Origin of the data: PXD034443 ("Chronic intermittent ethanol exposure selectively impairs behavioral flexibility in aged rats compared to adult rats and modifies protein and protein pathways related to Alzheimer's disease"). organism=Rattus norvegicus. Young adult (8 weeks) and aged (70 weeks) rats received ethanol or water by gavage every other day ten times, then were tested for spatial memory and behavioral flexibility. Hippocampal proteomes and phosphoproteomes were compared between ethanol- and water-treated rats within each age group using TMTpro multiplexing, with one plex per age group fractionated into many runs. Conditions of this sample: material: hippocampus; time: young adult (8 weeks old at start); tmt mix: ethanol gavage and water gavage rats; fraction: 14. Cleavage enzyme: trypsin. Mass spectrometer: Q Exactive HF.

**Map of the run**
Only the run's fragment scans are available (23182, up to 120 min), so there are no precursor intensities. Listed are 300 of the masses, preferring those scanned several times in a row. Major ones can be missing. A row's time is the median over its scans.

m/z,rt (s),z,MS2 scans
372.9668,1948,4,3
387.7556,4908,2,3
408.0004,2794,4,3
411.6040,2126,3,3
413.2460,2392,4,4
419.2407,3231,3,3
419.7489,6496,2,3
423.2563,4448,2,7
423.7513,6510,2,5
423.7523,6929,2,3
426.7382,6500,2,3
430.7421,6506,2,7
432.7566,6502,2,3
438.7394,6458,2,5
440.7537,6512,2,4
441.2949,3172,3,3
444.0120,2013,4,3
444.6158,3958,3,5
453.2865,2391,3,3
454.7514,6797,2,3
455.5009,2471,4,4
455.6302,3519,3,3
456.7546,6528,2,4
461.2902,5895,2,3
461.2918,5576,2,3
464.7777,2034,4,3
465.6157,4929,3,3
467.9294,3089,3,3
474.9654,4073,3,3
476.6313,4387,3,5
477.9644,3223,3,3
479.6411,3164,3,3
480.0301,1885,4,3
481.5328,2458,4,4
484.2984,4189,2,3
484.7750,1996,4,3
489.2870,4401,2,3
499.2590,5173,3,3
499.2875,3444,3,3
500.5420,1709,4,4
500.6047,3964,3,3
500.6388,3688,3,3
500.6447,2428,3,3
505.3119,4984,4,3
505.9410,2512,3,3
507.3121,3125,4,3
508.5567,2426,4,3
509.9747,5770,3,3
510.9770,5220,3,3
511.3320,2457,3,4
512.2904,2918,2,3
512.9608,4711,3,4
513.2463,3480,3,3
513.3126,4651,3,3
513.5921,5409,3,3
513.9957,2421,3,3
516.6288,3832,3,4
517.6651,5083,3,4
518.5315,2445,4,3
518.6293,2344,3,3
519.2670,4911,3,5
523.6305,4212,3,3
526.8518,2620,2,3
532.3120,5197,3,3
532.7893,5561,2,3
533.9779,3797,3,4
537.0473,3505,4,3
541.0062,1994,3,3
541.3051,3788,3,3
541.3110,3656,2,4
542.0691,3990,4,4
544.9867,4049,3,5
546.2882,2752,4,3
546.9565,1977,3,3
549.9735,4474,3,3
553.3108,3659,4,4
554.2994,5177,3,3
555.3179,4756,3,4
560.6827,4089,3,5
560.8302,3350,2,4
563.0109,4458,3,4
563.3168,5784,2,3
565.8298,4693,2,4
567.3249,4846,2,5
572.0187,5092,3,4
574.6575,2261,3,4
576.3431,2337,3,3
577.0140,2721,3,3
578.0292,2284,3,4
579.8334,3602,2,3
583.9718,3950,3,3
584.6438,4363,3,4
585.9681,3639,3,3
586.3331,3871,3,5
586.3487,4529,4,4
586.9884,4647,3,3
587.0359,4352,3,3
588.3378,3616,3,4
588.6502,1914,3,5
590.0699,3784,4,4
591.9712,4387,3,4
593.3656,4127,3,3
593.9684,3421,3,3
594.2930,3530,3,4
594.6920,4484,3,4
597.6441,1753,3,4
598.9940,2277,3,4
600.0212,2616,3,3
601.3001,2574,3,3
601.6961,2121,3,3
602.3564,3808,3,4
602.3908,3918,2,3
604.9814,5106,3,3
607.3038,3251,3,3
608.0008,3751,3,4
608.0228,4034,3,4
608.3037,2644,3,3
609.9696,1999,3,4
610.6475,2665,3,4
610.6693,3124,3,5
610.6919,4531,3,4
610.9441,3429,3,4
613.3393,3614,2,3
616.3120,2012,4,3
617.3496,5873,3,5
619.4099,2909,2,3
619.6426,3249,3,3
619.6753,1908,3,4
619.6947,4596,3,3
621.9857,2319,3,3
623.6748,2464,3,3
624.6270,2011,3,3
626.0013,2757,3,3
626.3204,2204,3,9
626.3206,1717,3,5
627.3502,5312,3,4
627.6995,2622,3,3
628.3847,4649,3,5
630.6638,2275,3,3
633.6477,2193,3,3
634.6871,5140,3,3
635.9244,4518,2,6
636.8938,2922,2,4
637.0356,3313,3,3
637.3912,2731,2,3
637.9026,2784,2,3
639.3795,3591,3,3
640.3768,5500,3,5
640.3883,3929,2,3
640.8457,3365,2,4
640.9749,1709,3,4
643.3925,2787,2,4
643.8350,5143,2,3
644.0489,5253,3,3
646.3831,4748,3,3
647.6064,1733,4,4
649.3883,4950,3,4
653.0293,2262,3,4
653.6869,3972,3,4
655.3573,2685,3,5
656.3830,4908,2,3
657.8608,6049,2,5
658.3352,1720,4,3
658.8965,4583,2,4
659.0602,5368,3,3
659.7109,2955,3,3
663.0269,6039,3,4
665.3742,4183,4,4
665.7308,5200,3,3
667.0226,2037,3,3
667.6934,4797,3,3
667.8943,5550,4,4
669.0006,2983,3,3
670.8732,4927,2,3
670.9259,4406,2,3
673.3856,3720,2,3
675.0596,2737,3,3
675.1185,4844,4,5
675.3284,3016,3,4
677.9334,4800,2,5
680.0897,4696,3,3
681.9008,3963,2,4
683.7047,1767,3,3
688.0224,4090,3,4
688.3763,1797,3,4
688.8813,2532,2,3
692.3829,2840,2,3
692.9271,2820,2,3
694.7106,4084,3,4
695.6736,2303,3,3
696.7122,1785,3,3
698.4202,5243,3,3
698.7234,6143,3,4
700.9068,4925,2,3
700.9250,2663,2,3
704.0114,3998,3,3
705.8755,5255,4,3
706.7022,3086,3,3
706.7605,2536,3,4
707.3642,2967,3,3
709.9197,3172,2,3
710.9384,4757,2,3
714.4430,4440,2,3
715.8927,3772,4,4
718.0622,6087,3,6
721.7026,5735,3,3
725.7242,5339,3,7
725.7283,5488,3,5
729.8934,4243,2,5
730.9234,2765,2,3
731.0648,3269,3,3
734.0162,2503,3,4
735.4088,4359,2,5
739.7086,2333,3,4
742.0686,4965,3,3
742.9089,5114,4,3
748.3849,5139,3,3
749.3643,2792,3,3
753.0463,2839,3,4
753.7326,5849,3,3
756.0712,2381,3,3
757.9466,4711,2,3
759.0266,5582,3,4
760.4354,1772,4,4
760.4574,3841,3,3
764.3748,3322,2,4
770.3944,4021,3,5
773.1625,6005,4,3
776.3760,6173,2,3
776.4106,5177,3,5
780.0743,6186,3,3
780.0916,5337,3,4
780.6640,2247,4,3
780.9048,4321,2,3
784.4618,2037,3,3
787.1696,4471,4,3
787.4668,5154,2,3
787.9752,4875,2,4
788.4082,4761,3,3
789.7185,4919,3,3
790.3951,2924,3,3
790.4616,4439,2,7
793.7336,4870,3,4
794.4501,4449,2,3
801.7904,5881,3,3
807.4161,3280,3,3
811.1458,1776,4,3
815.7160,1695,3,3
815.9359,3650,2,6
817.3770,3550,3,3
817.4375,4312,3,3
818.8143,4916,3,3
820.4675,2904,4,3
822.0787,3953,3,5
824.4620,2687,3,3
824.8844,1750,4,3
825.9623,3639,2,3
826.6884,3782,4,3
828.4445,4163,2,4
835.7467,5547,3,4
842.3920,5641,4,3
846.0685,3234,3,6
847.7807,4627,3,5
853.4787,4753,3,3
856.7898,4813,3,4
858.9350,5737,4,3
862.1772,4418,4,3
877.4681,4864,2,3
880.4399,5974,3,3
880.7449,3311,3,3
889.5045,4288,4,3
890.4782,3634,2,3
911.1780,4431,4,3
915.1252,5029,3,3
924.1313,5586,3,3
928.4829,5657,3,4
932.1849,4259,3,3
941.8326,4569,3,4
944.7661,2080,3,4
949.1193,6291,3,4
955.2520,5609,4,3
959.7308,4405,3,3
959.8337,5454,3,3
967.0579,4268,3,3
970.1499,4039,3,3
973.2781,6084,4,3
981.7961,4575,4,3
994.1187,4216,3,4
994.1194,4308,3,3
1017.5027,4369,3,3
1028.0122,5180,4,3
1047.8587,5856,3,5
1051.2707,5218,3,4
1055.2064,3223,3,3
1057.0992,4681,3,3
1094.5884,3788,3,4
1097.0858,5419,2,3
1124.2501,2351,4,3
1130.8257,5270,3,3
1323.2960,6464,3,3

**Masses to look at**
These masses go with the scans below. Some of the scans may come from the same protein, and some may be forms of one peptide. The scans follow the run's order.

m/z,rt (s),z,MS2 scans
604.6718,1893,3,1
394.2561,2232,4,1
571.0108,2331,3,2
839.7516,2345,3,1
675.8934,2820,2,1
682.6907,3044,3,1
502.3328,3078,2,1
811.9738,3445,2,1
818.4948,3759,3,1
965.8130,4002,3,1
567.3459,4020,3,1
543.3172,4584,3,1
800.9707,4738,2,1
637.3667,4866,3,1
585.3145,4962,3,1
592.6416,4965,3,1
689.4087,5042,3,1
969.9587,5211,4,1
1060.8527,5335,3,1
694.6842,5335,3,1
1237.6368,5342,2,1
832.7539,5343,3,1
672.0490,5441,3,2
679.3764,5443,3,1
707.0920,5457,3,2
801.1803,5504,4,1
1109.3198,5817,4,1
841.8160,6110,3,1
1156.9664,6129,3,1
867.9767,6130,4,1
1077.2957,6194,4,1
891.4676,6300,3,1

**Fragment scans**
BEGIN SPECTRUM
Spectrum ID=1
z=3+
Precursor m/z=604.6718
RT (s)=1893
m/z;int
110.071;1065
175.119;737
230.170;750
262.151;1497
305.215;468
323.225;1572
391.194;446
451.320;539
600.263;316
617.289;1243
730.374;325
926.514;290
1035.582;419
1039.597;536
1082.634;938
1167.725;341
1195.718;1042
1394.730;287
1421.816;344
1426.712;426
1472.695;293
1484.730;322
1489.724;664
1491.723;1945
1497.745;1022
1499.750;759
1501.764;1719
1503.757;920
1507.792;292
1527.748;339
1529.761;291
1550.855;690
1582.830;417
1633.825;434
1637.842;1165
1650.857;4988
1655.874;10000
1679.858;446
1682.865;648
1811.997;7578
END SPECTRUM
What each peak is: 175.119 y1; 262.151 y2; 391.194 y3; 617.289 y5; 730.374 y6; 1082.634 b4; 1195.718 b5; 1421.816 b7; 1550.855 b8; 600.263 y5-NH3; 1167.725 a5; 1811.997 precursor; 305.215 intact tag
Potential peptides: {"[TMTpro]-SEEK[TMTpro]IPEESR": "99%"}
From: Kinase non-catalytic C-lobe domain-containing protein 1 (Kndc1, D4A8Q2)

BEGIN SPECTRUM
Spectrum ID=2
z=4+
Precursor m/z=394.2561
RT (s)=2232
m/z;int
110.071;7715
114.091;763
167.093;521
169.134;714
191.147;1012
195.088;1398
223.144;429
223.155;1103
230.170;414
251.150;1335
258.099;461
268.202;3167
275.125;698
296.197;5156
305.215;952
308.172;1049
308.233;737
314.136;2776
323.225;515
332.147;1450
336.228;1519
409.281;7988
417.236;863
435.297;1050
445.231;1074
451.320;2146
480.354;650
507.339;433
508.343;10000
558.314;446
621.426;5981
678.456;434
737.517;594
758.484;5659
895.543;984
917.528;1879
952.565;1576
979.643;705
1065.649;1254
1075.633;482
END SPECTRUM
What each peak is: 451.320 y1; 508.343 y2; 621.426 y3; 758.484 b4; 895.543 b5; 952.565 b6; 1065.649 b7; 167.093 internal HG-CO; 195.088 internal HG; 223.155 internal LH-CO; 251.150 internal LH; 308.172 internal LHG; 110.071 imm H; 305.215 intact tag
Potential peptides: {"[TMTpro]-RPSLHGLGK[TMTpro] selected as M+1": "90%"}
From: Kinase non-catalytic C-lobe domain-containing protein 1 (Kndc1, D4A8Q2)

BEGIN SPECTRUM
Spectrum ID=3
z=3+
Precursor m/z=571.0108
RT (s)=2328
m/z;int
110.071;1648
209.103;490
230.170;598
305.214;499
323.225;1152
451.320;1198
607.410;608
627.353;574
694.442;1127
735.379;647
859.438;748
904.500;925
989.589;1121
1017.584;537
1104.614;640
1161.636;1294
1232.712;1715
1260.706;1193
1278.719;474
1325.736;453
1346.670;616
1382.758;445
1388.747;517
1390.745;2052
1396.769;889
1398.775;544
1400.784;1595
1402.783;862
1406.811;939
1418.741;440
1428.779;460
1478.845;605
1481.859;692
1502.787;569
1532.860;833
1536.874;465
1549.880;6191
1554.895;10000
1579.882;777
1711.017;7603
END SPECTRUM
What each peak is: 451.320 y1; 607.410 y3; 694.442 y4; 904.500 b5; 1017.584 b6; 1104.614 b7; 1161.636 b8; 1260.706 b9; 989.589 a6; 1232.712 a9; 1711.017 precursor; 305.214 intact tag
Potential peptides: {"[TMTpro]-RPMSQISGVK[TMTpro]": "99%"}
From: 3',5'-cyclic-AMP phosphodiesterase 4D (Pde4d, P14270)

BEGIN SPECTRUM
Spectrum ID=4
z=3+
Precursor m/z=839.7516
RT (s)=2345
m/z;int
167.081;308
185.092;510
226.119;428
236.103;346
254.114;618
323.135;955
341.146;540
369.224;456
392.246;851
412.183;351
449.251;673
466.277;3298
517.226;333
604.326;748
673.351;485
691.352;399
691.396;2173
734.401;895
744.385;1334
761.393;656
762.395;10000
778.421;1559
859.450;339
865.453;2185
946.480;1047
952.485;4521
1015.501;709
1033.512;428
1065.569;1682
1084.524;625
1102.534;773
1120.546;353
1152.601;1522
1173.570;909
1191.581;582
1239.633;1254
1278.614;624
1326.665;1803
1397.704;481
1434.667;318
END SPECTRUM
What each peak is: 369.224 y3; 466.277 y4; 778.421 y7; 865.453 y8; 952.485 y9; 1065.569 y10; 1152.601 y11; 1239.633 y12; 1326.665 y13; 1397.704 y14; 392.246 b1; 604.326 b3; 691.352 b4; 762.395 b5; 859.450 b6; 946.480 b7; 1033.512 b8; 1120.546 b9; 1191.581 b10; 1278.614 b11; 449.251 y4-NH3; 761.393 y7-NH3; 673.351 b4-H2O; 744.385 b5-H2O; 1015.501 b8-H2O; 1102.534 b9-H2O; 1173.570 b10-H2O; 1434.667 b13-H2O; 734.401 a5; 167.081 internal PS-H2O; 185.092 internal PS; 226.119 internal PQ; 517.226 internal PSSSAS
Potential peptides: {"[TMTpro]-SPDSAPSSSASSSLSSSPQPPPR": "99%"}
From: Multiple C2 and transmembrane domain-containing protein 1 (Mctp1, D4ABL6)

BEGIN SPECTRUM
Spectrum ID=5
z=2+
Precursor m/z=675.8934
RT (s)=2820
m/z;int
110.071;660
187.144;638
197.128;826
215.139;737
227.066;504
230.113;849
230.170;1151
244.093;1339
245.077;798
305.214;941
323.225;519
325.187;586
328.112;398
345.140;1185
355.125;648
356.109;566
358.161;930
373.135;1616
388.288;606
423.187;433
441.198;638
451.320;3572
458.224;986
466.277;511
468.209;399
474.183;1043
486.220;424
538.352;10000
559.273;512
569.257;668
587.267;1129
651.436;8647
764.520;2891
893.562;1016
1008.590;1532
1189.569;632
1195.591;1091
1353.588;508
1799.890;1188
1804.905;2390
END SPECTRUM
What each peak is: 451.320 y1; 538.352 y2; 651.436 y3; 764.520 y4; 893.562 y5; 1008.590 y6; 215.139 b2; 458.224 b4; 587.267 b5; 197.128 b2-H2O; 325.187 b3-H2O; 441.198 b4-NH3; 569.257 b5-H2O; 187.144 a2; 559.273 a5; 227.066 internal DE-H2O; 230.113 internal TQ; 244.093 internal QD; 245.077 internal DE; 345.140 internal TQD; 355.125 internal QDE-H2O; 358.161 internal DEI; 373.135 internal QDE; 474.183 internal TQDE; 486.220 internal QDEI; 305.214 intact tag
Potential peptides: {"LTQDEIISK[TMTpro]": "99%"}
From: Kinesin light chain 1 (Klc1, P37285)

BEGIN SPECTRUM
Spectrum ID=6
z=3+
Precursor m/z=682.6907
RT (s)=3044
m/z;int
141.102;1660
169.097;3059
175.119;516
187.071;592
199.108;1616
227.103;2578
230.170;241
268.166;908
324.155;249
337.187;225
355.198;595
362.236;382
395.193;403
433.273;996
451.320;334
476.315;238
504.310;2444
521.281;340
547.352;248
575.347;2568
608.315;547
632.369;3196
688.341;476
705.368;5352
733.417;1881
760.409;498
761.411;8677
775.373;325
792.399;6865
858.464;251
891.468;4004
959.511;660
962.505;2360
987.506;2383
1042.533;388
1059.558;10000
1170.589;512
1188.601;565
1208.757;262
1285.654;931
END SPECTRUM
What each peak is: 175.119 y1; 521.281 y4; 608.315 y5; 705.368 y6; 792.399 y7; 891.468 y8; 962.505 y9; 1059.558 y10; 1188.601 y11; 1285.654 y12; 362.236 b1; 433.273 b2; 504.310 b3; 575.347 b4; 632.369 b5; 761.411 b6; 858.464 b7; 987.506 b8; 688.341 y6-NH3; 775.373 y7-NH3; 1042.533 y10-NH3; 1170.589 y11-H2O; 476.315 a3; 547.352 a4; 733.417 a6; 959.511 a8; 141.102 internal PA-CO; 169.097 internal PA; 187.071 internal GE; 199.108 internal EP-CO; 227.103 internal EP; 268.166 internal PAV; 324.155 internal PEP; 355.198 internal PAVS; 395.193 internal PEPA
Potential peptides: {"[TMTpro]-GAAAGEPEPAVSPSFQAR": "99%"}
From: Multiple C2 and transmembrane domain-containing protein 1 (Mctp1, D4ABL6)

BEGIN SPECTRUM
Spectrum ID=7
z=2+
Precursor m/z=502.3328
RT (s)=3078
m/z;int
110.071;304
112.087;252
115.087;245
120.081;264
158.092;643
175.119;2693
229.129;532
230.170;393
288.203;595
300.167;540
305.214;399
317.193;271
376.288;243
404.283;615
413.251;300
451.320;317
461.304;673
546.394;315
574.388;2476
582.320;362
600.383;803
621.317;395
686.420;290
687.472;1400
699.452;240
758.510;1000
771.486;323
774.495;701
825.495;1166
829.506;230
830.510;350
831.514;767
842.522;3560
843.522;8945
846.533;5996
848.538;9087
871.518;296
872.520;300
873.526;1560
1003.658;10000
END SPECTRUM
What each peak is: 175.119 y1; 317.193 y3; 600.383 y6; 404.283 b1; 461.304 b2; 574.388 b3; 687.472 b4; 758.510 b5; 158.092 y1-NH3; 229.129 y2-NH3; 300.167 y3-NH3; 413.251 y4-NH3; 376.288 a1; 546.394 a3; 1003.658 precursor; 112.087 imm R-NH3; 305.214 intact tag
Potential peptides: {"[TMTpro]-VGLIAAR": "99%"}
From: Large ribosomal subunit protein uL2 (Rpl8, P62919)

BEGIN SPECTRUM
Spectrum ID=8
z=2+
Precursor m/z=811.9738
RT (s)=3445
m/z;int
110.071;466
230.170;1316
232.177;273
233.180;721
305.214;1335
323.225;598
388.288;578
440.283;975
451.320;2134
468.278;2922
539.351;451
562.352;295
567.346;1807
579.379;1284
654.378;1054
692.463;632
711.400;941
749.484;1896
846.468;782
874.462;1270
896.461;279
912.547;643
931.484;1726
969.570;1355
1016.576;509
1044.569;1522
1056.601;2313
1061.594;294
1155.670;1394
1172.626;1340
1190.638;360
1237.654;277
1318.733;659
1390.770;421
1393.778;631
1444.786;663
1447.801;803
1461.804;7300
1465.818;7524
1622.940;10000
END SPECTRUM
What each peak is: 451.320 y1; 579.379 y2; 692.463 y3; 749.484 y4; 912.547 y5; 969.570 y6; 1056.601 y7; 1155.670 y8; 468.278 b1; 567.346 b2; 654.378 b3; 711.400 b4; 874.462 b5; 931.484 b6; 1044.569 b7; 1172.626 b8; 562.352 y2-NH3; 440.283 a1; 539.351 a2; 846.468 a5; 1016.576 a7; 1622.940 precursor; 305.214 intact tag
Potential peptides: {"[TMTpro]-YVSGYGLQK[TMTpro]": "99%"}
From: Phosphatidylinositol glycan anchor biosynthesis, class T (Pigt, A0A8I6GIH3)

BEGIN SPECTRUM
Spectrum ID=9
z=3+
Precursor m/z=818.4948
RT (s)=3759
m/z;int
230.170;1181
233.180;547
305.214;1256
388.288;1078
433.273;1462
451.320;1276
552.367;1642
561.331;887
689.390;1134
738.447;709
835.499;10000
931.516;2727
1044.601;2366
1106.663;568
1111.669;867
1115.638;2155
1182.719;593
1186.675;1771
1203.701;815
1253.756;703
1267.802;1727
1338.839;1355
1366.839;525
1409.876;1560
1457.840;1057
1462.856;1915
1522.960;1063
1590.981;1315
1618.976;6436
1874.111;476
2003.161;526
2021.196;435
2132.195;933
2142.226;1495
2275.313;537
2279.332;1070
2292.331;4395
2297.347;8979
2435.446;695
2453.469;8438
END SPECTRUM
What each peak is: 451.320 y1; 552.367 y2; 738.447 y3; 835.499 y4; 1267.802 y5; 1338.839 y6; 1409.876 y7; 1522.960 y8; 2021.196 y12; 433.273 b1; 561.331 b2; 689.390 b3; 931.516 b5; 1044.601 b6; 1115.638 b7; 1186.675 b8; 1618.976 b9; 2003.161 b12; 1590.981 a9; 2453.469 precursor; 305.214 intact tag
Potential peptides: {"[TMTpro]-QQQEILAAK[TMTpro]PWTK[TMTpro]": "99%"}
From: COP9 signalosome complex subunit 5 (Cops5, F7EUU4)

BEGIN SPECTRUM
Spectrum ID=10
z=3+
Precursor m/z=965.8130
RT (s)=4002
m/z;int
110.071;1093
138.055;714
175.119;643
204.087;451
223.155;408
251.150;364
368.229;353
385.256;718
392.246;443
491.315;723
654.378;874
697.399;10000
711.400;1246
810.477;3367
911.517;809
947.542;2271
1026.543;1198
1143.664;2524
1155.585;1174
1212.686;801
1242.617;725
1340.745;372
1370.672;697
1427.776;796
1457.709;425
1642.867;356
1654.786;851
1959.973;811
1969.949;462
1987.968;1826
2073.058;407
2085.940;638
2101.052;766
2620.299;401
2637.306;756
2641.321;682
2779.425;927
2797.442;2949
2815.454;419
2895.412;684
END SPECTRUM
What each peak is: 175.119 y1; 385.256 y3; 697.399 y6; 947.542 y8; 1143.664 y10; 392.246 b1; 491.315 b2; 654.378 b3; 711.400 b4; 911.517 b6; 1026.543 b7; 1155.585 b8; 1242.617 b9; 1370.672 b10; 1457.709 b11; 2085.940 b16; 368.229 y3-NH3; 1212.686 y11-H3PO4; 1340.745 y12-H3PO4; 1427.776 y13-H3PO4; 1642.867 y15-H3PO4; 1654.786 b13-H3PO4; 1987.968 b16-H3PO4; 2101.052 b17-H3PO4; 2895.412 precursor; 223.155 internal HI-CO; 251.150 internal HI; 110.071 imm H
Potential peptides: {"[TMTpro]-SVYGVTDESQSQS[Phospho]PVHIPSQPIR": "99%"}
From: Regulator of G-protein signaling 6 (Rgs6, A0A8I6G3X7)

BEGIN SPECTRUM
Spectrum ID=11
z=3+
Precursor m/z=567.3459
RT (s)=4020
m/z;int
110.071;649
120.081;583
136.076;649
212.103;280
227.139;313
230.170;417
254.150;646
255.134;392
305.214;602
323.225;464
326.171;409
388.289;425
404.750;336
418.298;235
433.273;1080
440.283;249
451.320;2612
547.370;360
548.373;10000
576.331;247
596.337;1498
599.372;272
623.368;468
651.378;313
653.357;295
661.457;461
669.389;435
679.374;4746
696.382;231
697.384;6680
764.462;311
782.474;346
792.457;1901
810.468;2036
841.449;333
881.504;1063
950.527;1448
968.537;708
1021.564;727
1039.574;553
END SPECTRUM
What each peak is: 451.320 y1; 548.373 y2; 661.457 y3; 433.273 b1; 596.337 b2; 697.384 b3; 810.468 b4; 881.504 b5; 968.537 b6; 1039.574 b7; 679.374 b3-H2O; 792.457 b4-H2O; 950.527 b6-H2O; 1021.564 b7-H2O; 669.389 a3; 782.474 a4; 136.076 imm Y; 305.214 intact tag
Potential peptides: {"[TMTpro]-QYTIASALPK[TMTpro]": "99%"}
From: Kinase non-catalytic C-lobe domain-containing protein 1 (Kndc1, D4A8Q2)

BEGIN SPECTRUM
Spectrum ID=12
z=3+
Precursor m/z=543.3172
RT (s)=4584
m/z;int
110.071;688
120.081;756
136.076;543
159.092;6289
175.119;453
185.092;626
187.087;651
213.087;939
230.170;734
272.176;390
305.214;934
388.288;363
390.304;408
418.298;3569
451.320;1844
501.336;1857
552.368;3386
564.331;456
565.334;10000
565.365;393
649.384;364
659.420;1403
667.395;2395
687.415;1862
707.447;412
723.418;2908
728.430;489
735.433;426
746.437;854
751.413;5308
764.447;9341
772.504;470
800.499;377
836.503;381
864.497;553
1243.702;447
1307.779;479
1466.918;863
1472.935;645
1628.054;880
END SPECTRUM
What each peak is: 451.320 y1; 552.368 y2; 667.395 y3; 764.447 y4; 418.298 b1; 565.334 b2; 751.413 b3; 864.497 b4; 649.384 y3-H2O; 746.437 y4-H2O; 501.336 b2-CH4SO; 687.415 b3-CH4SO; 800.499 b4-CH4SO; 390.304 a1; 723.418 a3; 836.503 a4; 185.092 internal PD-CO; 213.087 internal PD; 159.092 imm W; 305.214 intact tag
Potential peptides: {"[TMTpro]-LM[Oxidation]WIPDTK[TMTpro]": "99%"}
From: DDB1- and CUL4-associated factor 7 (Dcaf7, A6HJZ8)

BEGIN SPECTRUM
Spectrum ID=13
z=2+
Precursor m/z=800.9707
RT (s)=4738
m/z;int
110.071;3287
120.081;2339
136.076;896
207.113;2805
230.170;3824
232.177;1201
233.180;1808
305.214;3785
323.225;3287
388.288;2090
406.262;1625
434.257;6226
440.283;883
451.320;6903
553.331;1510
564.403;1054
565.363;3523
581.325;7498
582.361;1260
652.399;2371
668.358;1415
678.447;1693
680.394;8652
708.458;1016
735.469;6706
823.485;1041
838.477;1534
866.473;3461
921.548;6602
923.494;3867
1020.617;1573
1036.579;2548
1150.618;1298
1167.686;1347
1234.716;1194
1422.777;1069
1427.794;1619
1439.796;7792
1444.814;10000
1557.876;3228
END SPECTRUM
What each peak is: 451.320 y1; 565.363 y2; 678.447 y3; 735.469 y4; 921.548 y5; 1020.617 y6; 1167.686 y7; 434.257 b1; 581.325 b2; 680.394 b3; 866.473 b4; 923.494 b5; 1036.579 b6; 1150.618 b7; 406.262 a1; 553.331 a2; 652.399 a3; 838.477 a4; 120.081 imm F; 305.214 intact tag
Potential peptides: {"[TMTpro]-EFVWGLNK[TMTpro]": "99%"}
From: Protein kinase C delta type (Prkcd, P09215) (or a close relative)

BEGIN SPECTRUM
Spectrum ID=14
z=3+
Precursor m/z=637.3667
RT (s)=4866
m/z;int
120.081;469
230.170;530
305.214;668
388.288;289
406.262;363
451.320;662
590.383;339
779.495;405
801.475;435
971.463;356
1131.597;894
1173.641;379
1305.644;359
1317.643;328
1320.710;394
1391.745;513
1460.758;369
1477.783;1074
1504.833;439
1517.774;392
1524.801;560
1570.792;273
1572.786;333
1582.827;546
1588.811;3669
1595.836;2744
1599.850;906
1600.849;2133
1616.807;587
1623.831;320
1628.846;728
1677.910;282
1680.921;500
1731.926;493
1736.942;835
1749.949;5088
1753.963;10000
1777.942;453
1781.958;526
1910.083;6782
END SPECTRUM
What each peak is: 451.320 y1; 779.495 y4; 1173.641 y8; 1320.710 y9; 1391.745 y10; 1504.833 y11; 406.262 b1; 590.383 b3; 1131.597 b8; 1910.083 precursor; 120.081 imm F; 305.214 intact tag
Potential peptides: {"[TMTpro]-TLAFASVDLTNK[TMTpro], carrying a sodium ion in place of a proton (+21.982 Da) at an undetermined site": "40%"}
From: Acyl-coenzyme A thioesterase 13 (Acot13, A6KLF5), if the peptide is right

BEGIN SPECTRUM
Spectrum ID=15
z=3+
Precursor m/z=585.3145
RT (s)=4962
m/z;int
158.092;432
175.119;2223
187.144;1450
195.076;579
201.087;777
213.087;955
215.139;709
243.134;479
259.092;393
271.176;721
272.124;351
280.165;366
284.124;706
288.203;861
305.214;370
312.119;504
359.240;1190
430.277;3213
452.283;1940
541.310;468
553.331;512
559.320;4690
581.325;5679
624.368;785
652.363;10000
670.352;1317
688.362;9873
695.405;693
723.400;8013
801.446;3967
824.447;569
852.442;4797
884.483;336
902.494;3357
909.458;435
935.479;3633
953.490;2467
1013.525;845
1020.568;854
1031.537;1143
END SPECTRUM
What each peak is: 175.119 y1; 288.203 y2; 359.240 y3; 430.277 y4; 559.320 y5; 280.165 y5^2; 688.362 y6; 801.446 y7; 902.494 y8; 1031.537 y9; 452.283 b1; 581.325 b2; 652.363 b3; 723.400 b4; 852.442 b5; 953.490 b6; 158.092 y1-NH3; 271.176 y2-NH3; 541.310 y5-H2O; 670.352 y6-H2O; 884.483 y8-H2O; 1013.525 y9-H2O; 935.479 b6-H2O; 553.331 a2; 624.368 a3; 695.405 a4; 824.447 a5; 187.144 internal TL-CO; 201.087 internal EA; 215.139 internal TL; 243.134 internal LE; 259.092 internal EE; 272.124 internal EAA; 305.214 intact tag
Potential peptides: {"[TMTpro]-FEAAETLEEAALR": "99%"}
From: Kinesin light chain 1 (Klc1, P37285)

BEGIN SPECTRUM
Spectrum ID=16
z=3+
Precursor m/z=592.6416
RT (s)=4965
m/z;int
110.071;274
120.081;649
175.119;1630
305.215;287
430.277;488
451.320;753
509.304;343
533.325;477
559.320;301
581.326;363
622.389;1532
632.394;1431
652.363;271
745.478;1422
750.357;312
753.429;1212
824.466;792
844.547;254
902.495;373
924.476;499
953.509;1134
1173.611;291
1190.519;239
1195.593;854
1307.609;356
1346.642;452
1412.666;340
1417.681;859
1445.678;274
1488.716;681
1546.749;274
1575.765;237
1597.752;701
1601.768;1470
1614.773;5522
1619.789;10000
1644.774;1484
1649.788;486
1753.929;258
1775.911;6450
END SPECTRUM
Relative to scan 15, this peptide measures about 21.98 Da heavier. The peaks in common include that scan's b2, b3, y1, y4, y5 and y8.
What each peak is: 175.119 y1; 430.277 y4; 559.320 y5; 902.495 y8; 1195.593 y11; 581.326 b2; 652.363 b3; 1346.642 b9; 1417.681 b10; 1488.716 b11; 1307.609 y12-NH3; 1775.911 precursor; 120.081 imm F; 305.215 intact tag
Potential peptides: {"[TMTpro]-FEAAETLEEAALR with a sodium ion in place of a proton (+21.982 Da); the site is not settled": "90%"}
From: Kinesin light chain 1 (Klc1, P37285)

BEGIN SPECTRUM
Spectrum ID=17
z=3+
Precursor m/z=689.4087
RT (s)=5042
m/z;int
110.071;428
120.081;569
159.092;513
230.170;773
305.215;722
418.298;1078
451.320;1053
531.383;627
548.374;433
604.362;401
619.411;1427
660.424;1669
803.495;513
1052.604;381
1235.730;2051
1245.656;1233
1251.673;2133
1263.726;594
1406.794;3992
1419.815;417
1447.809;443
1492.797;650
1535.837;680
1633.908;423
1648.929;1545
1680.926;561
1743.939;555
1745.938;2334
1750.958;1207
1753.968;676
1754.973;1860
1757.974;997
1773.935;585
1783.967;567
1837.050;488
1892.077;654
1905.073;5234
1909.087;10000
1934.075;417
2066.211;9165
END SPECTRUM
What each peak is: -
Potential peptides: unidentified

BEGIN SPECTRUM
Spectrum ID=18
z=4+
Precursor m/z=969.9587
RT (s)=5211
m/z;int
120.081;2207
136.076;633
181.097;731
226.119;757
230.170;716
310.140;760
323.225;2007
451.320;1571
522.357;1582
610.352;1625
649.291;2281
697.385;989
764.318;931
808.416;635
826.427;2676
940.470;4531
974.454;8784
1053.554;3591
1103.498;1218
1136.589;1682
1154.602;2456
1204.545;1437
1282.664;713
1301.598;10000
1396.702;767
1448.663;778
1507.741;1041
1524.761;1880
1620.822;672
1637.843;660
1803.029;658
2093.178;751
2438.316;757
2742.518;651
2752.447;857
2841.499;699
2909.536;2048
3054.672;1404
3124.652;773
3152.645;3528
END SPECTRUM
What each peak is: 181.097 y3^2; 649.291 y6; 764.318 y7; 974.454 y9; 1103.498 y10; 1204.545 y11; 1301.598 y12; 1448.663 y13; 610.352 b3; 697.385 b4; 826.427 b5; 940.470 b6; 1053.554 b7; 1154.602 b8; 1282.664 b9; 1396.702 b10; 1524.761 b11; 1637.843 b12; 808.416 b5-H2O; 1136.589 b8-H2O; 1507.741 b11-NH3; 1620.822 b12-NH3; 120.081 imm F
Potential peptides: {"[TMTpro]-GTFSENLTQNQIDTAQFDNFPTEPLDSNSGER": "99%"}
From: DDB1- and CUL4-associated factor 6 (Dcaf6, A0A8I5ZQH9)

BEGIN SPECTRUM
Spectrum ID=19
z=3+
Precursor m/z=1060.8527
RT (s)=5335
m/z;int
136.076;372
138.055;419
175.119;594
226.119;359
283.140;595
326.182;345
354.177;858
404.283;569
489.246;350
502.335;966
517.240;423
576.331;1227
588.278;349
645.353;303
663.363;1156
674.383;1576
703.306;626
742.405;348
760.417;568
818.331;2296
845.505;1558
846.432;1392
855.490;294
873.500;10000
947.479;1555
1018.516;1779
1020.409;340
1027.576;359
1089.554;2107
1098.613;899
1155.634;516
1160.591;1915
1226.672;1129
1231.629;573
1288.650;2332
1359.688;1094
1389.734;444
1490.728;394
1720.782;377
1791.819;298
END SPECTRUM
What each peak is: 175.119 y1; 502.335 y4; 674.383 y6; 846.432 y8; 947.479 y9; 1018.516 y10; 1089.554 y11; 1160.591 y12; 1231.629 y13; 1288.650 y14; 1359.688 y15; 1490.728 y16; 1720.782 y18; 1791.819 y19; 404.283 b1; 576.331 b3; 663.363 b4; 760.417 b5; 873.500 b6; 1027.576 b8; 1098.613 b9; 1155.634 b10; 1226.672 b11; 1389.734 b12; 645.353 b4-H2O; 742.405 b5-H2O; 855.490 b6-H2O; 845.505 a6; 226.119 internal PGA; 283.140 internal PGAG; 354.177 internal PGAGA; 517.240 internal PGAGAY; 136.076 imm Y
Potential peptides: {"[TMTpro]-VGDSPIPGAGAYADDMAGAAAATGDGDTLLR": "99%"}
From: N(4)-(Beta-N-acetylglucosaminyl)-L-asparaginase (Aga, P30919)

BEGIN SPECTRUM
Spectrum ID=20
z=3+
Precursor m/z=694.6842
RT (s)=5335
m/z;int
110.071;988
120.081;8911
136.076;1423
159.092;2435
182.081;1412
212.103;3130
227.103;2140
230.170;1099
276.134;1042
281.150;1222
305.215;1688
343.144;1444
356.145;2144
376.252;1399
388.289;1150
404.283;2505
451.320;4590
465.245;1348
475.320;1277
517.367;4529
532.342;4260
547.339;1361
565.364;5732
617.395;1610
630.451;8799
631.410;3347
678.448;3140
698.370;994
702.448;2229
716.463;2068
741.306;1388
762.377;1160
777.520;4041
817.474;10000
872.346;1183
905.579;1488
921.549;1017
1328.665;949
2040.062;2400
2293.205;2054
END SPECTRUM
What each peak is: 182.081 y1; 281.150 y2; 376.252 b1; 475.320 b2; 532.342 b3; 631.410 b4; 702.448 b5; 817.474 b6; 1328.665 b11-H2O; 343.144 internal PNM; 356.145 internal PEE; 136.076 imm Y; 305.215 intact tag
Potential peptides: {"[TMTpro]-AVGVADPEESSPNMIVY": "99%"}
From: Regulator of G-protein signaling 6 (Rgs6, A0A8I6G3X7)

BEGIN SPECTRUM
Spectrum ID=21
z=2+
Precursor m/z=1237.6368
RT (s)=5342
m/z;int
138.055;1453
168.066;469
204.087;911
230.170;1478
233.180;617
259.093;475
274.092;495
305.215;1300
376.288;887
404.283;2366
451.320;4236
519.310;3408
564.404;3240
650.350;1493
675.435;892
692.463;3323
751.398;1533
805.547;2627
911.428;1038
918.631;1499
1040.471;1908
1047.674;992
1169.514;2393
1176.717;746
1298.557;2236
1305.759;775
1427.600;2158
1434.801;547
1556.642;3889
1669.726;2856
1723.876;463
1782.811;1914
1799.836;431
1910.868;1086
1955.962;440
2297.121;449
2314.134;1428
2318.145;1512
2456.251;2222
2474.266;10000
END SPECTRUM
What each peak is: 451.320 y1; 564.404 y2; 692.463 y3; 805.547 y4; 918.631 y5; 1047.674 y6; 1176.717 y7; 1305.759 y8; 1434.801 y9; 1723.876 y11; 1955.962 y13; 404.283 b1; 519.310 b2; 650.350 b3; 751.398 b4; 911.428 b5; 1040.471 b6; 1169.514 b7; 1298.557 b8; 1427.600 b9; 1556.642 b10; 1669.726 b11; 1782.811 b12; 1910.868 b13; 675.435 y3-NH3; 376.288 a1; 2474.266 precursor; 259.093 internal EE; 305.215 intact tag
Potential peptides: {"[TMTpro]-VDMTC[Carbamidomethyl]EEEEELLQLK[TMTpro]": "99%"}
From: Peptidyl-prolyl cis-trans isomerase FKBP8 (Fkbp8, Q3B7U9)

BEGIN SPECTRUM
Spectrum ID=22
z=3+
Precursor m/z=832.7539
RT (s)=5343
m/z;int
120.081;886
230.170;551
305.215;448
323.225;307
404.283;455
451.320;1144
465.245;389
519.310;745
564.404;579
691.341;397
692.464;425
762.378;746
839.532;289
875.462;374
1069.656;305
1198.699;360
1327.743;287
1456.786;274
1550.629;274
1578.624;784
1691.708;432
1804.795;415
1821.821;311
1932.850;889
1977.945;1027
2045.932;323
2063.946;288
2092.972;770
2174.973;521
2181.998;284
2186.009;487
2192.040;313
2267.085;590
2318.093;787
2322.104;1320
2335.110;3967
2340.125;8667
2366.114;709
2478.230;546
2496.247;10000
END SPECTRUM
Against scan 21, the neutral mass is about 21.98 Da heavier. Recurring here: scan 21's b1, b2, y1, y2 and y3. Shifted by that mass: that scan's b10 to 1578.624, b11 to 1691.708, b12 to 1804.795, b13 to 1932.850, y6 to 1069.656.
What each peak is: 451.320 y1; 564.404 y2; 692.464 y3; 1069.656 y6; 1198.699 y7; 1327.743 y8; 1456.786 y9; 1977.945 y13; 2092.972 y14; 404.283 b1; 519.310 b2; 1578.624 b10; 1691.708 b11; 1804.795 b12; 1932.850 b13; 2045.932 b14; 1550.629 a10; 2496.247 precursor; 305.215 intact tag
Potential peptides: {"[TMTpro]-VDMTC[Carbamidomethyl]EEEEELLQLK[TMTpro] with a sodium ion in place of a proton (+21.982 Da) (unlocalised)": "90%"}
From: Peptidyl-prolyl cis-trans isomerase FKBP8 (Fkbp8, Q3B7U9)

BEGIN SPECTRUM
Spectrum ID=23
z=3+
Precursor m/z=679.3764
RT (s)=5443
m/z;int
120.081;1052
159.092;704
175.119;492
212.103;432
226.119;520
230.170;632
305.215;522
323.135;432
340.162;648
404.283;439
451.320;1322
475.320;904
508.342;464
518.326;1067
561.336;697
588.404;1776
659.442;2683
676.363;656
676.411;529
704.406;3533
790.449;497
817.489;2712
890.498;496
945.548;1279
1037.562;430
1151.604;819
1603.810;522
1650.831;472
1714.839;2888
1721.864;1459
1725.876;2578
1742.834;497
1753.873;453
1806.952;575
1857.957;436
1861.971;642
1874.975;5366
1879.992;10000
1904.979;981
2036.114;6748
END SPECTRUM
What each peak is: 451.320 y1; 508.342 y2; 2036.114 precursor; 305.215 intact tag
Potential peptides: {"[TMTpro]-SGGNLEVMGLMLGK[TMTpro] with a sodium ion in place of a proton (+21.982 Da); the site is not settled": "35%"}
From: COP9 signalosome complex subunit 5 (Cops5, F7EUU4), if the peptide is right

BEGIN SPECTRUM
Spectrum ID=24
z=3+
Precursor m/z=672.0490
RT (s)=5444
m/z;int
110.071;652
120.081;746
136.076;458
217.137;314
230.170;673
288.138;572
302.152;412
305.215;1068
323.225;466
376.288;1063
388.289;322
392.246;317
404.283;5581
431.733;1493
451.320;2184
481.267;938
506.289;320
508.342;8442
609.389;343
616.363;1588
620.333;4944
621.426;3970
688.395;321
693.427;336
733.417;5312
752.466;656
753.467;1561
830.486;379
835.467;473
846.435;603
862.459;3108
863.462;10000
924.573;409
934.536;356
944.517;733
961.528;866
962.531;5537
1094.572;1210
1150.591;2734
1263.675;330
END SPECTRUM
What each peak is: 451.320 y1; 508.342 y2; 621.426 y3; 752.466 y4; 392.246 b1; 506.289 b3; 620.333 b4; 733.417 b5; 862.459 b6; 961.528 b7; 288.138 internal VMG; 302.152 internal MGL; 305.215 intact tag
Potential peptides: {"[TMTpro]-SGGNLEVMGLMLGK[TMTpro]": "99%"}
From: COP9 signalosome complex subunit 5 (Cops5, F7EUU4)

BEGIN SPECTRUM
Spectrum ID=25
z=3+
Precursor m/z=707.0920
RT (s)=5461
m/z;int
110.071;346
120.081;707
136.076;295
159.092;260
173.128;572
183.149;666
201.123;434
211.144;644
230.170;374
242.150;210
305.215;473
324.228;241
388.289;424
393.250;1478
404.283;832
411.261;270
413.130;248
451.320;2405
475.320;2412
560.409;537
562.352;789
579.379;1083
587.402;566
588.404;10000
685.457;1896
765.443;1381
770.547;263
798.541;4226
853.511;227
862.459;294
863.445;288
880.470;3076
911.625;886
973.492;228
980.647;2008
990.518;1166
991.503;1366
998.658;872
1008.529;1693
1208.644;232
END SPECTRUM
What each peak is: 451.320 y1; 579.379 y2; 765.443 y4; 880.470 y5; 1008.529 y6; 1208.644 y8; 404.283 b1; 475.320 b2; 588.404 b3; 685.457 b4; 798.541 b5; 911.625 b6; 998.658 b7; 562.352 y2-NH3; 862.459 y5-H2O; 863.445 y5-NH3; 990.518 y6-H2O; 991.503 y6-NH3; 980.647 b7-H2O; 560.409 a3; 770.547 a5; 173.128 internal LS-CO; 183.149 internal IP-CO; 201.123 internal LS; 211.144 internal IP; 242.150 internal IQ; 324.228 internal IPL; 411.261 internal PLLS; 305.215 intact tag
Potential peptides: {"[TMTpro]-VAIPLLSIQN[Deamidated]GEQK[TMTpro]": "99%"}
From: Multiple C2 and transmembrane domain-containing protein 1 (Mctp1, D4ABL6)

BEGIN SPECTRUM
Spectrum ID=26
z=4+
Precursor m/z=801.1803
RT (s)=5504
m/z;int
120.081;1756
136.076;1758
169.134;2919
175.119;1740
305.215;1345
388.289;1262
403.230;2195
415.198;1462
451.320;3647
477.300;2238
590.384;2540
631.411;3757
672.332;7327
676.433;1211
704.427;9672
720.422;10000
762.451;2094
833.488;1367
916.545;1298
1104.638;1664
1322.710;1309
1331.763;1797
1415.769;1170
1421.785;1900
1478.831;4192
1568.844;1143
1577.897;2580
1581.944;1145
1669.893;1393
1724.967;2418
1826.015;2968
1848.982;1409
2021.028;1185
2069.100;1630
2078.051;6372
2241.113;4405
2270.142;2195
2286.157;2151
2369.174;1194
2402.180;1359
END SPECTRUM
What each peak is: -
Potential peptides: unidentified

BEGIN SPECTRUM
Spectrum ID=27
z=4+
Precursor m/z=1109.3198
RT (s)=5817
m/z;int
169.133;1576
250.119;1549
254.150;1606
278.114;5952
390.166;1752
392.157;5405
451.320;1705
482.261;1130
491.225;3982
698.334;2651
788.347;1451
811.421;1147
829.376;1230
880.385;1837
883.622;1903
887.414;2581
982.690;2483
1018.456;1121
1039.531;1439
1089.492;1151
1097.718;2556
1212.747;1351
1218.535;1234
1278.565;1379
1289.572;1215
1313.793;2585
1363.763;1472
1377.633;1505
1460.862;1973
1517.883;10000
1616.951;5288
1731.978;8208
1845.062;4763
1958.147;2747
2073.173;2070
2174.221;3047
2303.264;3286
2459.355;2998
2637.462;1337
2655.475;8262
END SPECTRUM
What each peak is: 451.320 y1; 883.622 y2; 982.690 y3; 1097.718 y4; 1212.747 y5; 1313.793 y6; 1460.862 y7; 1517.883 y8; 1616.951 y9; 1731.978 y10; 1845.062 y11; 1958.147 y12; 2073.173 y13; 2174.221 y14; 2303.264 y15; 2459.355 y17; 2655.475 y19; 1363.763 y20^2; 278.114 b2; 392.157 b3; 491.225 b4; 880.385 b7; 1278.565 b11; 1377.633 b12; 2637.462 y19-H2O; 250.119 a2; 254.150 internal PVG; 390.166 internal PYE; 482.261 internal PVGVE
Potential peptides: {"NYNVPYEPDSVVMAEAPVGVETDLIDVGFTDDVK[TMTpro]K[TMTpro]": "99%"}
From: IST1 homolog (Ist1, Q568Z6)

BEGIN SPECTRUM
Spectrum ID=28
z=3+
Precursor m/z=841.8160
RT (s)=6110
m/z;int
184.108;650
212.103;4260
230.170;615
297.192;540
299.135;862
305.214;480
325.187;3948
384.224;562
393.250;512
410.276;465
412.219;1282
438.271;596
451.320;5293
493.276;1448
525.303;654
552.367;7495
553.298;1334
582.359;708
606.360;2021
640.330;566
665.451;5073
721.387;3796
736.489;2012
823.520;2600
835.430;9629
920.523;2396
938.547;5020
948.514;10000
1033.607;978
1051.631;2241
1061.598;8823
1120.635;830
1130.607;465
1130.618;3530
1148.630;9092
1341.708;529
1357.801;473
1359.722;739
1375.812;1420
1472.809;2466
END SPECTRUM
What each peak is: 451.320 y1; 552.367 y2; 665.451 y3; 736.489 y4; 823.520 y5; 938.547 y6; 1051.631 y7; 1375.812 y10; 493.276 b2; 606.360 b3; 721.387 b4; 835.430 b5; 948.514 b6; 1061.598 b7; 1148.630 b8; 1359.722 b10; 1472.809 b11; 1357.801 y10-H2O; 1130.618 b8-H2O; 1341.708 b10-H2O; 920.523 a6; 1033.607 a7; 1120.635 a8; 184.108 internal PN-CO; 212.103 internal PN; 299.135 internal SPN; 325.187 internal PNL; 412.219 internal LSPN; 438.271 internal PNLI; 553.298 internal PNLID; 640.330 internal PNLIDS; 305.214 intact tag
Potential peptides: {"[TMTpro]-GMIDNLLSPNLIDSALTK[TMTpro]": "99%"}
From: Glia-derived nexin (Serpine2, P07092)

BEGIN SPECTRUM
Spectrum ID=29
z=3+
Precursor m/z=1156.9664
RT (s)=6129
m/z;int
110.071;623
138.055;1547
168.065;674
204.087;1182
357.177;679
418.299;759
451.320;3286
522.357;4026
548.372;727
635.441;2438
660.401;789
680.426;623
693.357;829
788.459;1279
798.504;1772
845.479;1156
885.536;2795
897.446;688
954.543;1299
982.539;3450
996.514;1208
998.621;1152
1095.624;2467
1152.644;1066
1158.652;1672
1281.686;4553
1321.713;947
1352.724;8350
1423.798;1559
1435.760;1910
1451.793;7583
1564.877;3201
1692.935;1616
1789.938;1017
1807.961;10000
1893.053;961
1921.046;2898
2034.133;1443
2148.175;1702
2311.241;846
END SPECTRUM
What each peak is: 451.320 y1; 522.357 y2; 635.441 y3; 798.504 y4; 885.536 y5; 998.621 y6; 1158.652 y7; 1321.713 y8; 1435.760 y9; 660.401 b3; 788.459 b4; 845.479 b5; 982.539 b6; 1095.624 b7; 1152.644 b8; 1281.686 b9; 1352.724 b10; 1451.793 b11; 1564.877 b12; 1692.935 b13; 1807.961 b14; 1921.046 b15; 2034.133 b16; 2148.175 b17; 2311.241 b18; 1789.938 b14-H2O; 954.543 a6; 1423.798 a11; 1893.053 a15; 357.177 internal IQD; 110.071 imm H
Potential peptides: {"[TMTpro]-QNIQGHLGEAVIQDLINYC[Carbamidomethyl]LSYIAK[TMTpro]": "99%"}
From: Phosphomannomutase (Pmm2, B5DF46)

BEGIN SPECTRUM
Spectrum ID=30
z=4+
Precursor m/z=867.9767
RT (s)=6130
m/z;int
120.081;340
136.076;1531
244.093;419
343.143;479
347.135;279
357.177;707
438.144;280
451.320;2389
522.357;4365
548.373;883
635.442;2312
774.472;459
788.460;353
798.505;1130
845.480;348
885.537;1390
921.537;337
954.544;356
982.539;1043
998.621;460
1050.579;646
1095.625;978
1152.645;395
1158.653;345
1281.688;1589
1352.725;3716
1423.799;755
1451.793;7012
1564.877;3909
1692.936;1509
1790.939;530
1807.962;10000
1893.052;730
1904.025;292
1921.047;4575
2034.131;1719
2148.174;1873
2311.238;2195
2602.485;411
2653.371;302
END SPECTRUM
Same neutral mass as scan 29, in a different charge state and at about the same time. The peaks in common include scan 29's b18, y1, y2, y3, y4, y5, y6 and y7.
What each peak is: 451.320 y1; 522.357 y2; 635.442 y3; 798.505 y4; 885.537 y5; 998.621 y6; 1158.653 y7; 788.460 b4; 845.480 b5; 982.539 b6; 1095.625 b7; 1152.645 b8; 1281.688 b9; 1352.725 b10; 1451.793 b11; 1564.877 b12; 1692.936 b13; 1807.962 b14; 1921.047 b15; 2034.131 b16; 2148.174 b17; 2311.238 b18; 1050.579 y15-NH3^2; 1790.939 b14-NH3; 1904.025 b15-NH3; 2653.371 b21-H2O; 954.544 a6; 1423.799 a11; 1893.052 a15; 244.093 internal QD; 357.177 internal IQD; 438.144 internal NYC[Carbamidomethyl]; 136.076 imm Y
Potential peptides: {"[TMTpro]-QNIQGHLGEAVIQDLINYC[Carbamidomethyl]LSYIAK[TMTpro]": "99%"}
From: Phosphomannomutase (Pmm2, B5DF46)

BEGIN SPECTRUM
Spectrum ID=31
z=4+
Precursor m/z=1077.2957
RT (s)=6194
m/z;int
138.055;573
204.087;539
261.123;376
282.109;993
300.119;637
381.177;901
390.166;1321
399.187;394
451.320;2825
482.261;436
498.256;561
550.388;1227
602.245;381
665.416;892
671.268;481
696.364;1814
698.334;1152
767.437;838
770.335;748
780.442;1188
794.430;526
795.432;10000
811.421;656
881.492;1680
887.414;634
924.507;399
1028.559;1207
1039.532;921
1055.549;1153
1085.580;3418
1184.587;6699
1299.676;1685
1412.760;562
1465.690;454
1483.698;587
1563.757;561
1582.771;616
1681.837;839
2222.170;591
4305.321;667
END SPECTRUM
What each peak is: 451.320 y1; 550.388 y2; 665.416 y3; 780.442 y4; 881.492 y5; 1028.559 y6; 1085.580 y7; 1299.676 y9; 1412.760 y10; 696.364 b3; 795.432 b4; 1055.549 b6; 1184.587 b7; 1483.698 b10; 1582.771 b11; 1681.837 b12; 1465.690 b10-H2O; 767.437 a4; 261.123 internal PY; 282.109 internal PDS-H2O; 300.119 internal PDS; 390.166 internal PYE; 399.187 internal PDSV; 482.261 internal PVGVE; 498.256 internal PDSVV; 602.245 internal PYEPD
Potential peptides: {"[TMTpro]-NYNVPYEPDSVVMAEAPVGVETDLIDVGFTDDVK[TMTpro]": "90%"}
From: IST1 homolog (Ist1, Q568Z6)

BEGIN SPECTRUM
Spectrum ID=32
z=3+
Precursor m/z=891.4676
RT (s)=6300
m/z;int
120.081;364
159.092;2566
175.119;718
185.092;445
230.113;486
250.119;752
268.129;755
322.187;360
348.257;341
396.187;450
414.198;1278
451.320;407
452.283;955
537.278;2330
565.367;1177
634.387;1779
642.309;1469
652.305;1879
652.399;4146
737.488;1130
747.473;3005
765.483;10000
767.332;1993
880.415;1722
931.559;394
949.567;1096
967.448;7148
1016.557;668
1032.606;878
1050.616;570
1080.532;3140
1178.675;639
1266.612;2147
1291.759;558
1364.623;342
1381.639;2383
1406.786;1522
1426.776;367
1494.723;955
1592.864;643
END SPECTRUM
What each peak is: 175.119 y1; 322.187 y2; 537.278 y4; 652.305 y5; 767.332 y6; 880.415 y7; 967.448 y8; 1080.532 y9; 1266.612 y10; 1381.639 y11; 1494.723 y12; 452.283 b1; 565.367 b2; 652.399 b3; 765.483 b4; 949.567 b6; 1050.616 b7; 1178.675 b8; 1291.759 b9; 1406.786 b10; 1592.864 b11; 1364.623 y11-NH3; 634.387 b3-H2O; 747.473 b4-H2O; 931.559 b6-H2O; 1032.606 b7-H2O; 737.488 a4; 185.092 internal PS; 230.113 internal TQ; 414.198 internal PSTQ; 642.309 internal PSTQLD; 120.081 imm F; 159.092 imm W
Potential peptides: {"[TMTpro]-FLSLPSTQLDWLSLDDSQFR": "99%"}
From: Calmodulin-binding transcription activator 2 (Camta2, A6HG91)

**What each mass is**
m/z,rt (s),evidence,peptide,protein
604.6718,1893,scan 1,[TMTpro]-SEEK[TMTpro]IPEESR,Kndc1
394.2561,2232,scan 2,[TMTpro]-RPSLHGLGK[TMTpro] selected as M+1,Kndc1
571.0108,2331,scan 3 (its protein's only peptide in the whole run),[TMTpro]-RPMSQISGVK[TMTpro],Pde4d (rests on one peptide)
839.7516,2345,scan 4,[TMTpro]-SPDSAPSSSASSSLSSSPQPPPR,Mctp1
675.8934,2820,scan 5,LTQDEIISK[TMTpro],Klc1
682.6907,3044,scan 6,[TMTpro]-GAAAGEPEPAVSPSFQAR,Mctp1
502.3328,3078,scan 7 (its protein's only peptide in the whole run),[TMTpro]-VGLIAAR,Rpl8 (rests on one peptide)
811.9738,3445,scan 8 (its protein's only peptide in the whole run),[TMTpro]-YVSGYGLQK[TMTpro],Pigt (rests on one peptide)
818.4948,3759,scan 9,[TMTpro]-QQQEILAAK[TMTpro]PWTK[TMTpro],Cops5
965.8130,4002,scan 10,[TMTpro]-SVYGVTDESQSQS[Phospho]PVHIPSQPIR,Rgs6
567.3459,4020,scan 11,[TMTpro]-QYTIASALPK[TMTpro],Kndc1
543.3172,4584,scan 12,[TMTpro]-LM[Oxidation]WIPDTK[TMTpro],Dcaf7
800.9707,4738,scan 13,[TMTpro]-EFVWGLNK[TMTpro],Prkcd (or a close relative)
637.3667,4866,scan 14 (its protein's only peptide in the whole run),[TMTpro]-TLAFASVDLTNK[TMTpro] + a sodium ion in place of a proton (+21.982 Da) (site open) (only a guess),"Acot13, if the peptide is right (rests on one peptide)"
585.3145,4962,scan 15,[TMTpro]-FEAAETLEEAALR,Klc1
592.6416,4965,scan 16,[TMTpro]-FEAAETLEEAALR with a sodium ion in place of a proton (+21.982 Da) (unlocalised),Klc1
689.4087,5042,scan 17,unlabelled,-
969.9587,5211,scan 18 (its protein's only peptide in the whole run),[TMTpro]-GTFSENLTQNQIDTAQFDNFPTEPLDSNSGER,Dcaf6 (rests on one peptide)
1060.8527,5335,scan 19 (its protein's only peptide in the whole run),[TMTpro]-VGDSPIPGAGAYADDMAGAAAATGDGDTLLR,Aga (rests on one peptide)
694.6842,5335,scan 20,[TMTpro]-AVGVADPEESSPNMIVY,Rgs6
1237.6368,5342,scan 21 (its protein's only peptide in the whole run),[TMTpro]-VDMTC[Carbamidomethyl]EEEEELLQLK[TMTpro],Fkbp8 (rests on one peptide)
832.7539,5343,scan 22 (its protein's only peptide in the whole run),"[TMTpro]-VDMTC[Carbamidomethyl]EEEEELLQLK[TMTpro] and a sodium ion in place of a proton (+21.982 Da), position not fixed by the fragments",Fkbp8 (rests on one peptide)
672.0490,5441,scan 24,[TMTpro]-SGGNLEVMGLMLGK[TMTpro],Cops5
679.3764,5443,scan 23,[TMTpro]-SGGNLEVMGLMLGK[TMTpro] with a sodium ion in place of a proton (+21.982 Da); the site is not settled (only a guess),"Cops5, if the peptide is right"
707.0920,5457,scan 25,[TMTpro]-VAIPLLSIQN[Deamidated]GEQK[TMTpro],Mctp1
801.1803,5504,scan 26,unlabelled,-
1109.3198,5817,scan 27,NYNVPYEPDSVVMAEAPVGVETDLIDVGFTDDVK[TMTpro]K[TMTpro],Ist1
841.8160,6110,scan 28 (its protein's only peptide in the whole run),[TMTpro]-GMIDNLLSPNLIDSALTK[TMTpro],Serpine2 (rests on one peptide)
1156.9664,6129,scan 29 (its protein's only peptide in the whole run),[TMTpro]-QNIQGHLGEAVIQDLINYC[Carbamidomethyl]LSYIAK[TMTpro],Pmm2 (rests on one peptide)
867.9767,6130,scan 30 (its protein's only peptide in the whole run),[TMTpro]-QNIQGHLGEAVIQDLINYC[Carbamidomethyl]LSYIAK[TMTpro],Pmm2 (rests on one peptide)
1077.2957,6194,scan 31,[TMTpro]-NYNVPYEPDSVVMAEAPVGVETDLIDVGFTDDVK[TMTpro],Ist1
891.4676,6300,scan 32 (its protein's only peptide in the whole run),[TMTpro]-FLSLPSTQLDWLSLDDSQFR,Camta2 (rests on one peptide)

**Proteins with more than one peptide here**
- Scans 1, 2 and 11: 3 peptides of Kinase non-catalytic C-lobe domain-containing protein 1 (Kndc1, D4A8Q2). These scans cover residues 436-445, 977-985 and 1426-1435 of its 1742 residues.
- Scans 4, 6 and 25: 3 peptides of Multiple C2 and transmembrane domain-containing protein 1 (Mctp1, D4ABL6). These scans cover residues 5-22, 147-169 and 654-667 of its 946 residues.
- Scans 5, 15 and 16: 2 peptides of Kinesin light chain 1 (Klc1, P37285). These scans cover residues 19-27 and 480-492 of its 560 residues.
- Scans 9 and 24: 2 peptides of COP9 signalosome complex subunit 5 (Cops5, F7EUU4). These scans cover residues 90-102 and 126-139 of its 389 residues. Scan 23 may belong here too.
- Scans 10 and 20: 2 peptides of Regulator of G-protein signaling 6 (Rgs6, A0A8I6G3X7). These scans cover residues 10-26 and 232-254 of its 552 residues.
- Scans 27 and 31: 2 peptides of IST1 homolog (Ist1, Q568Z6). These scans cover residues 172-206 of its 366 residues.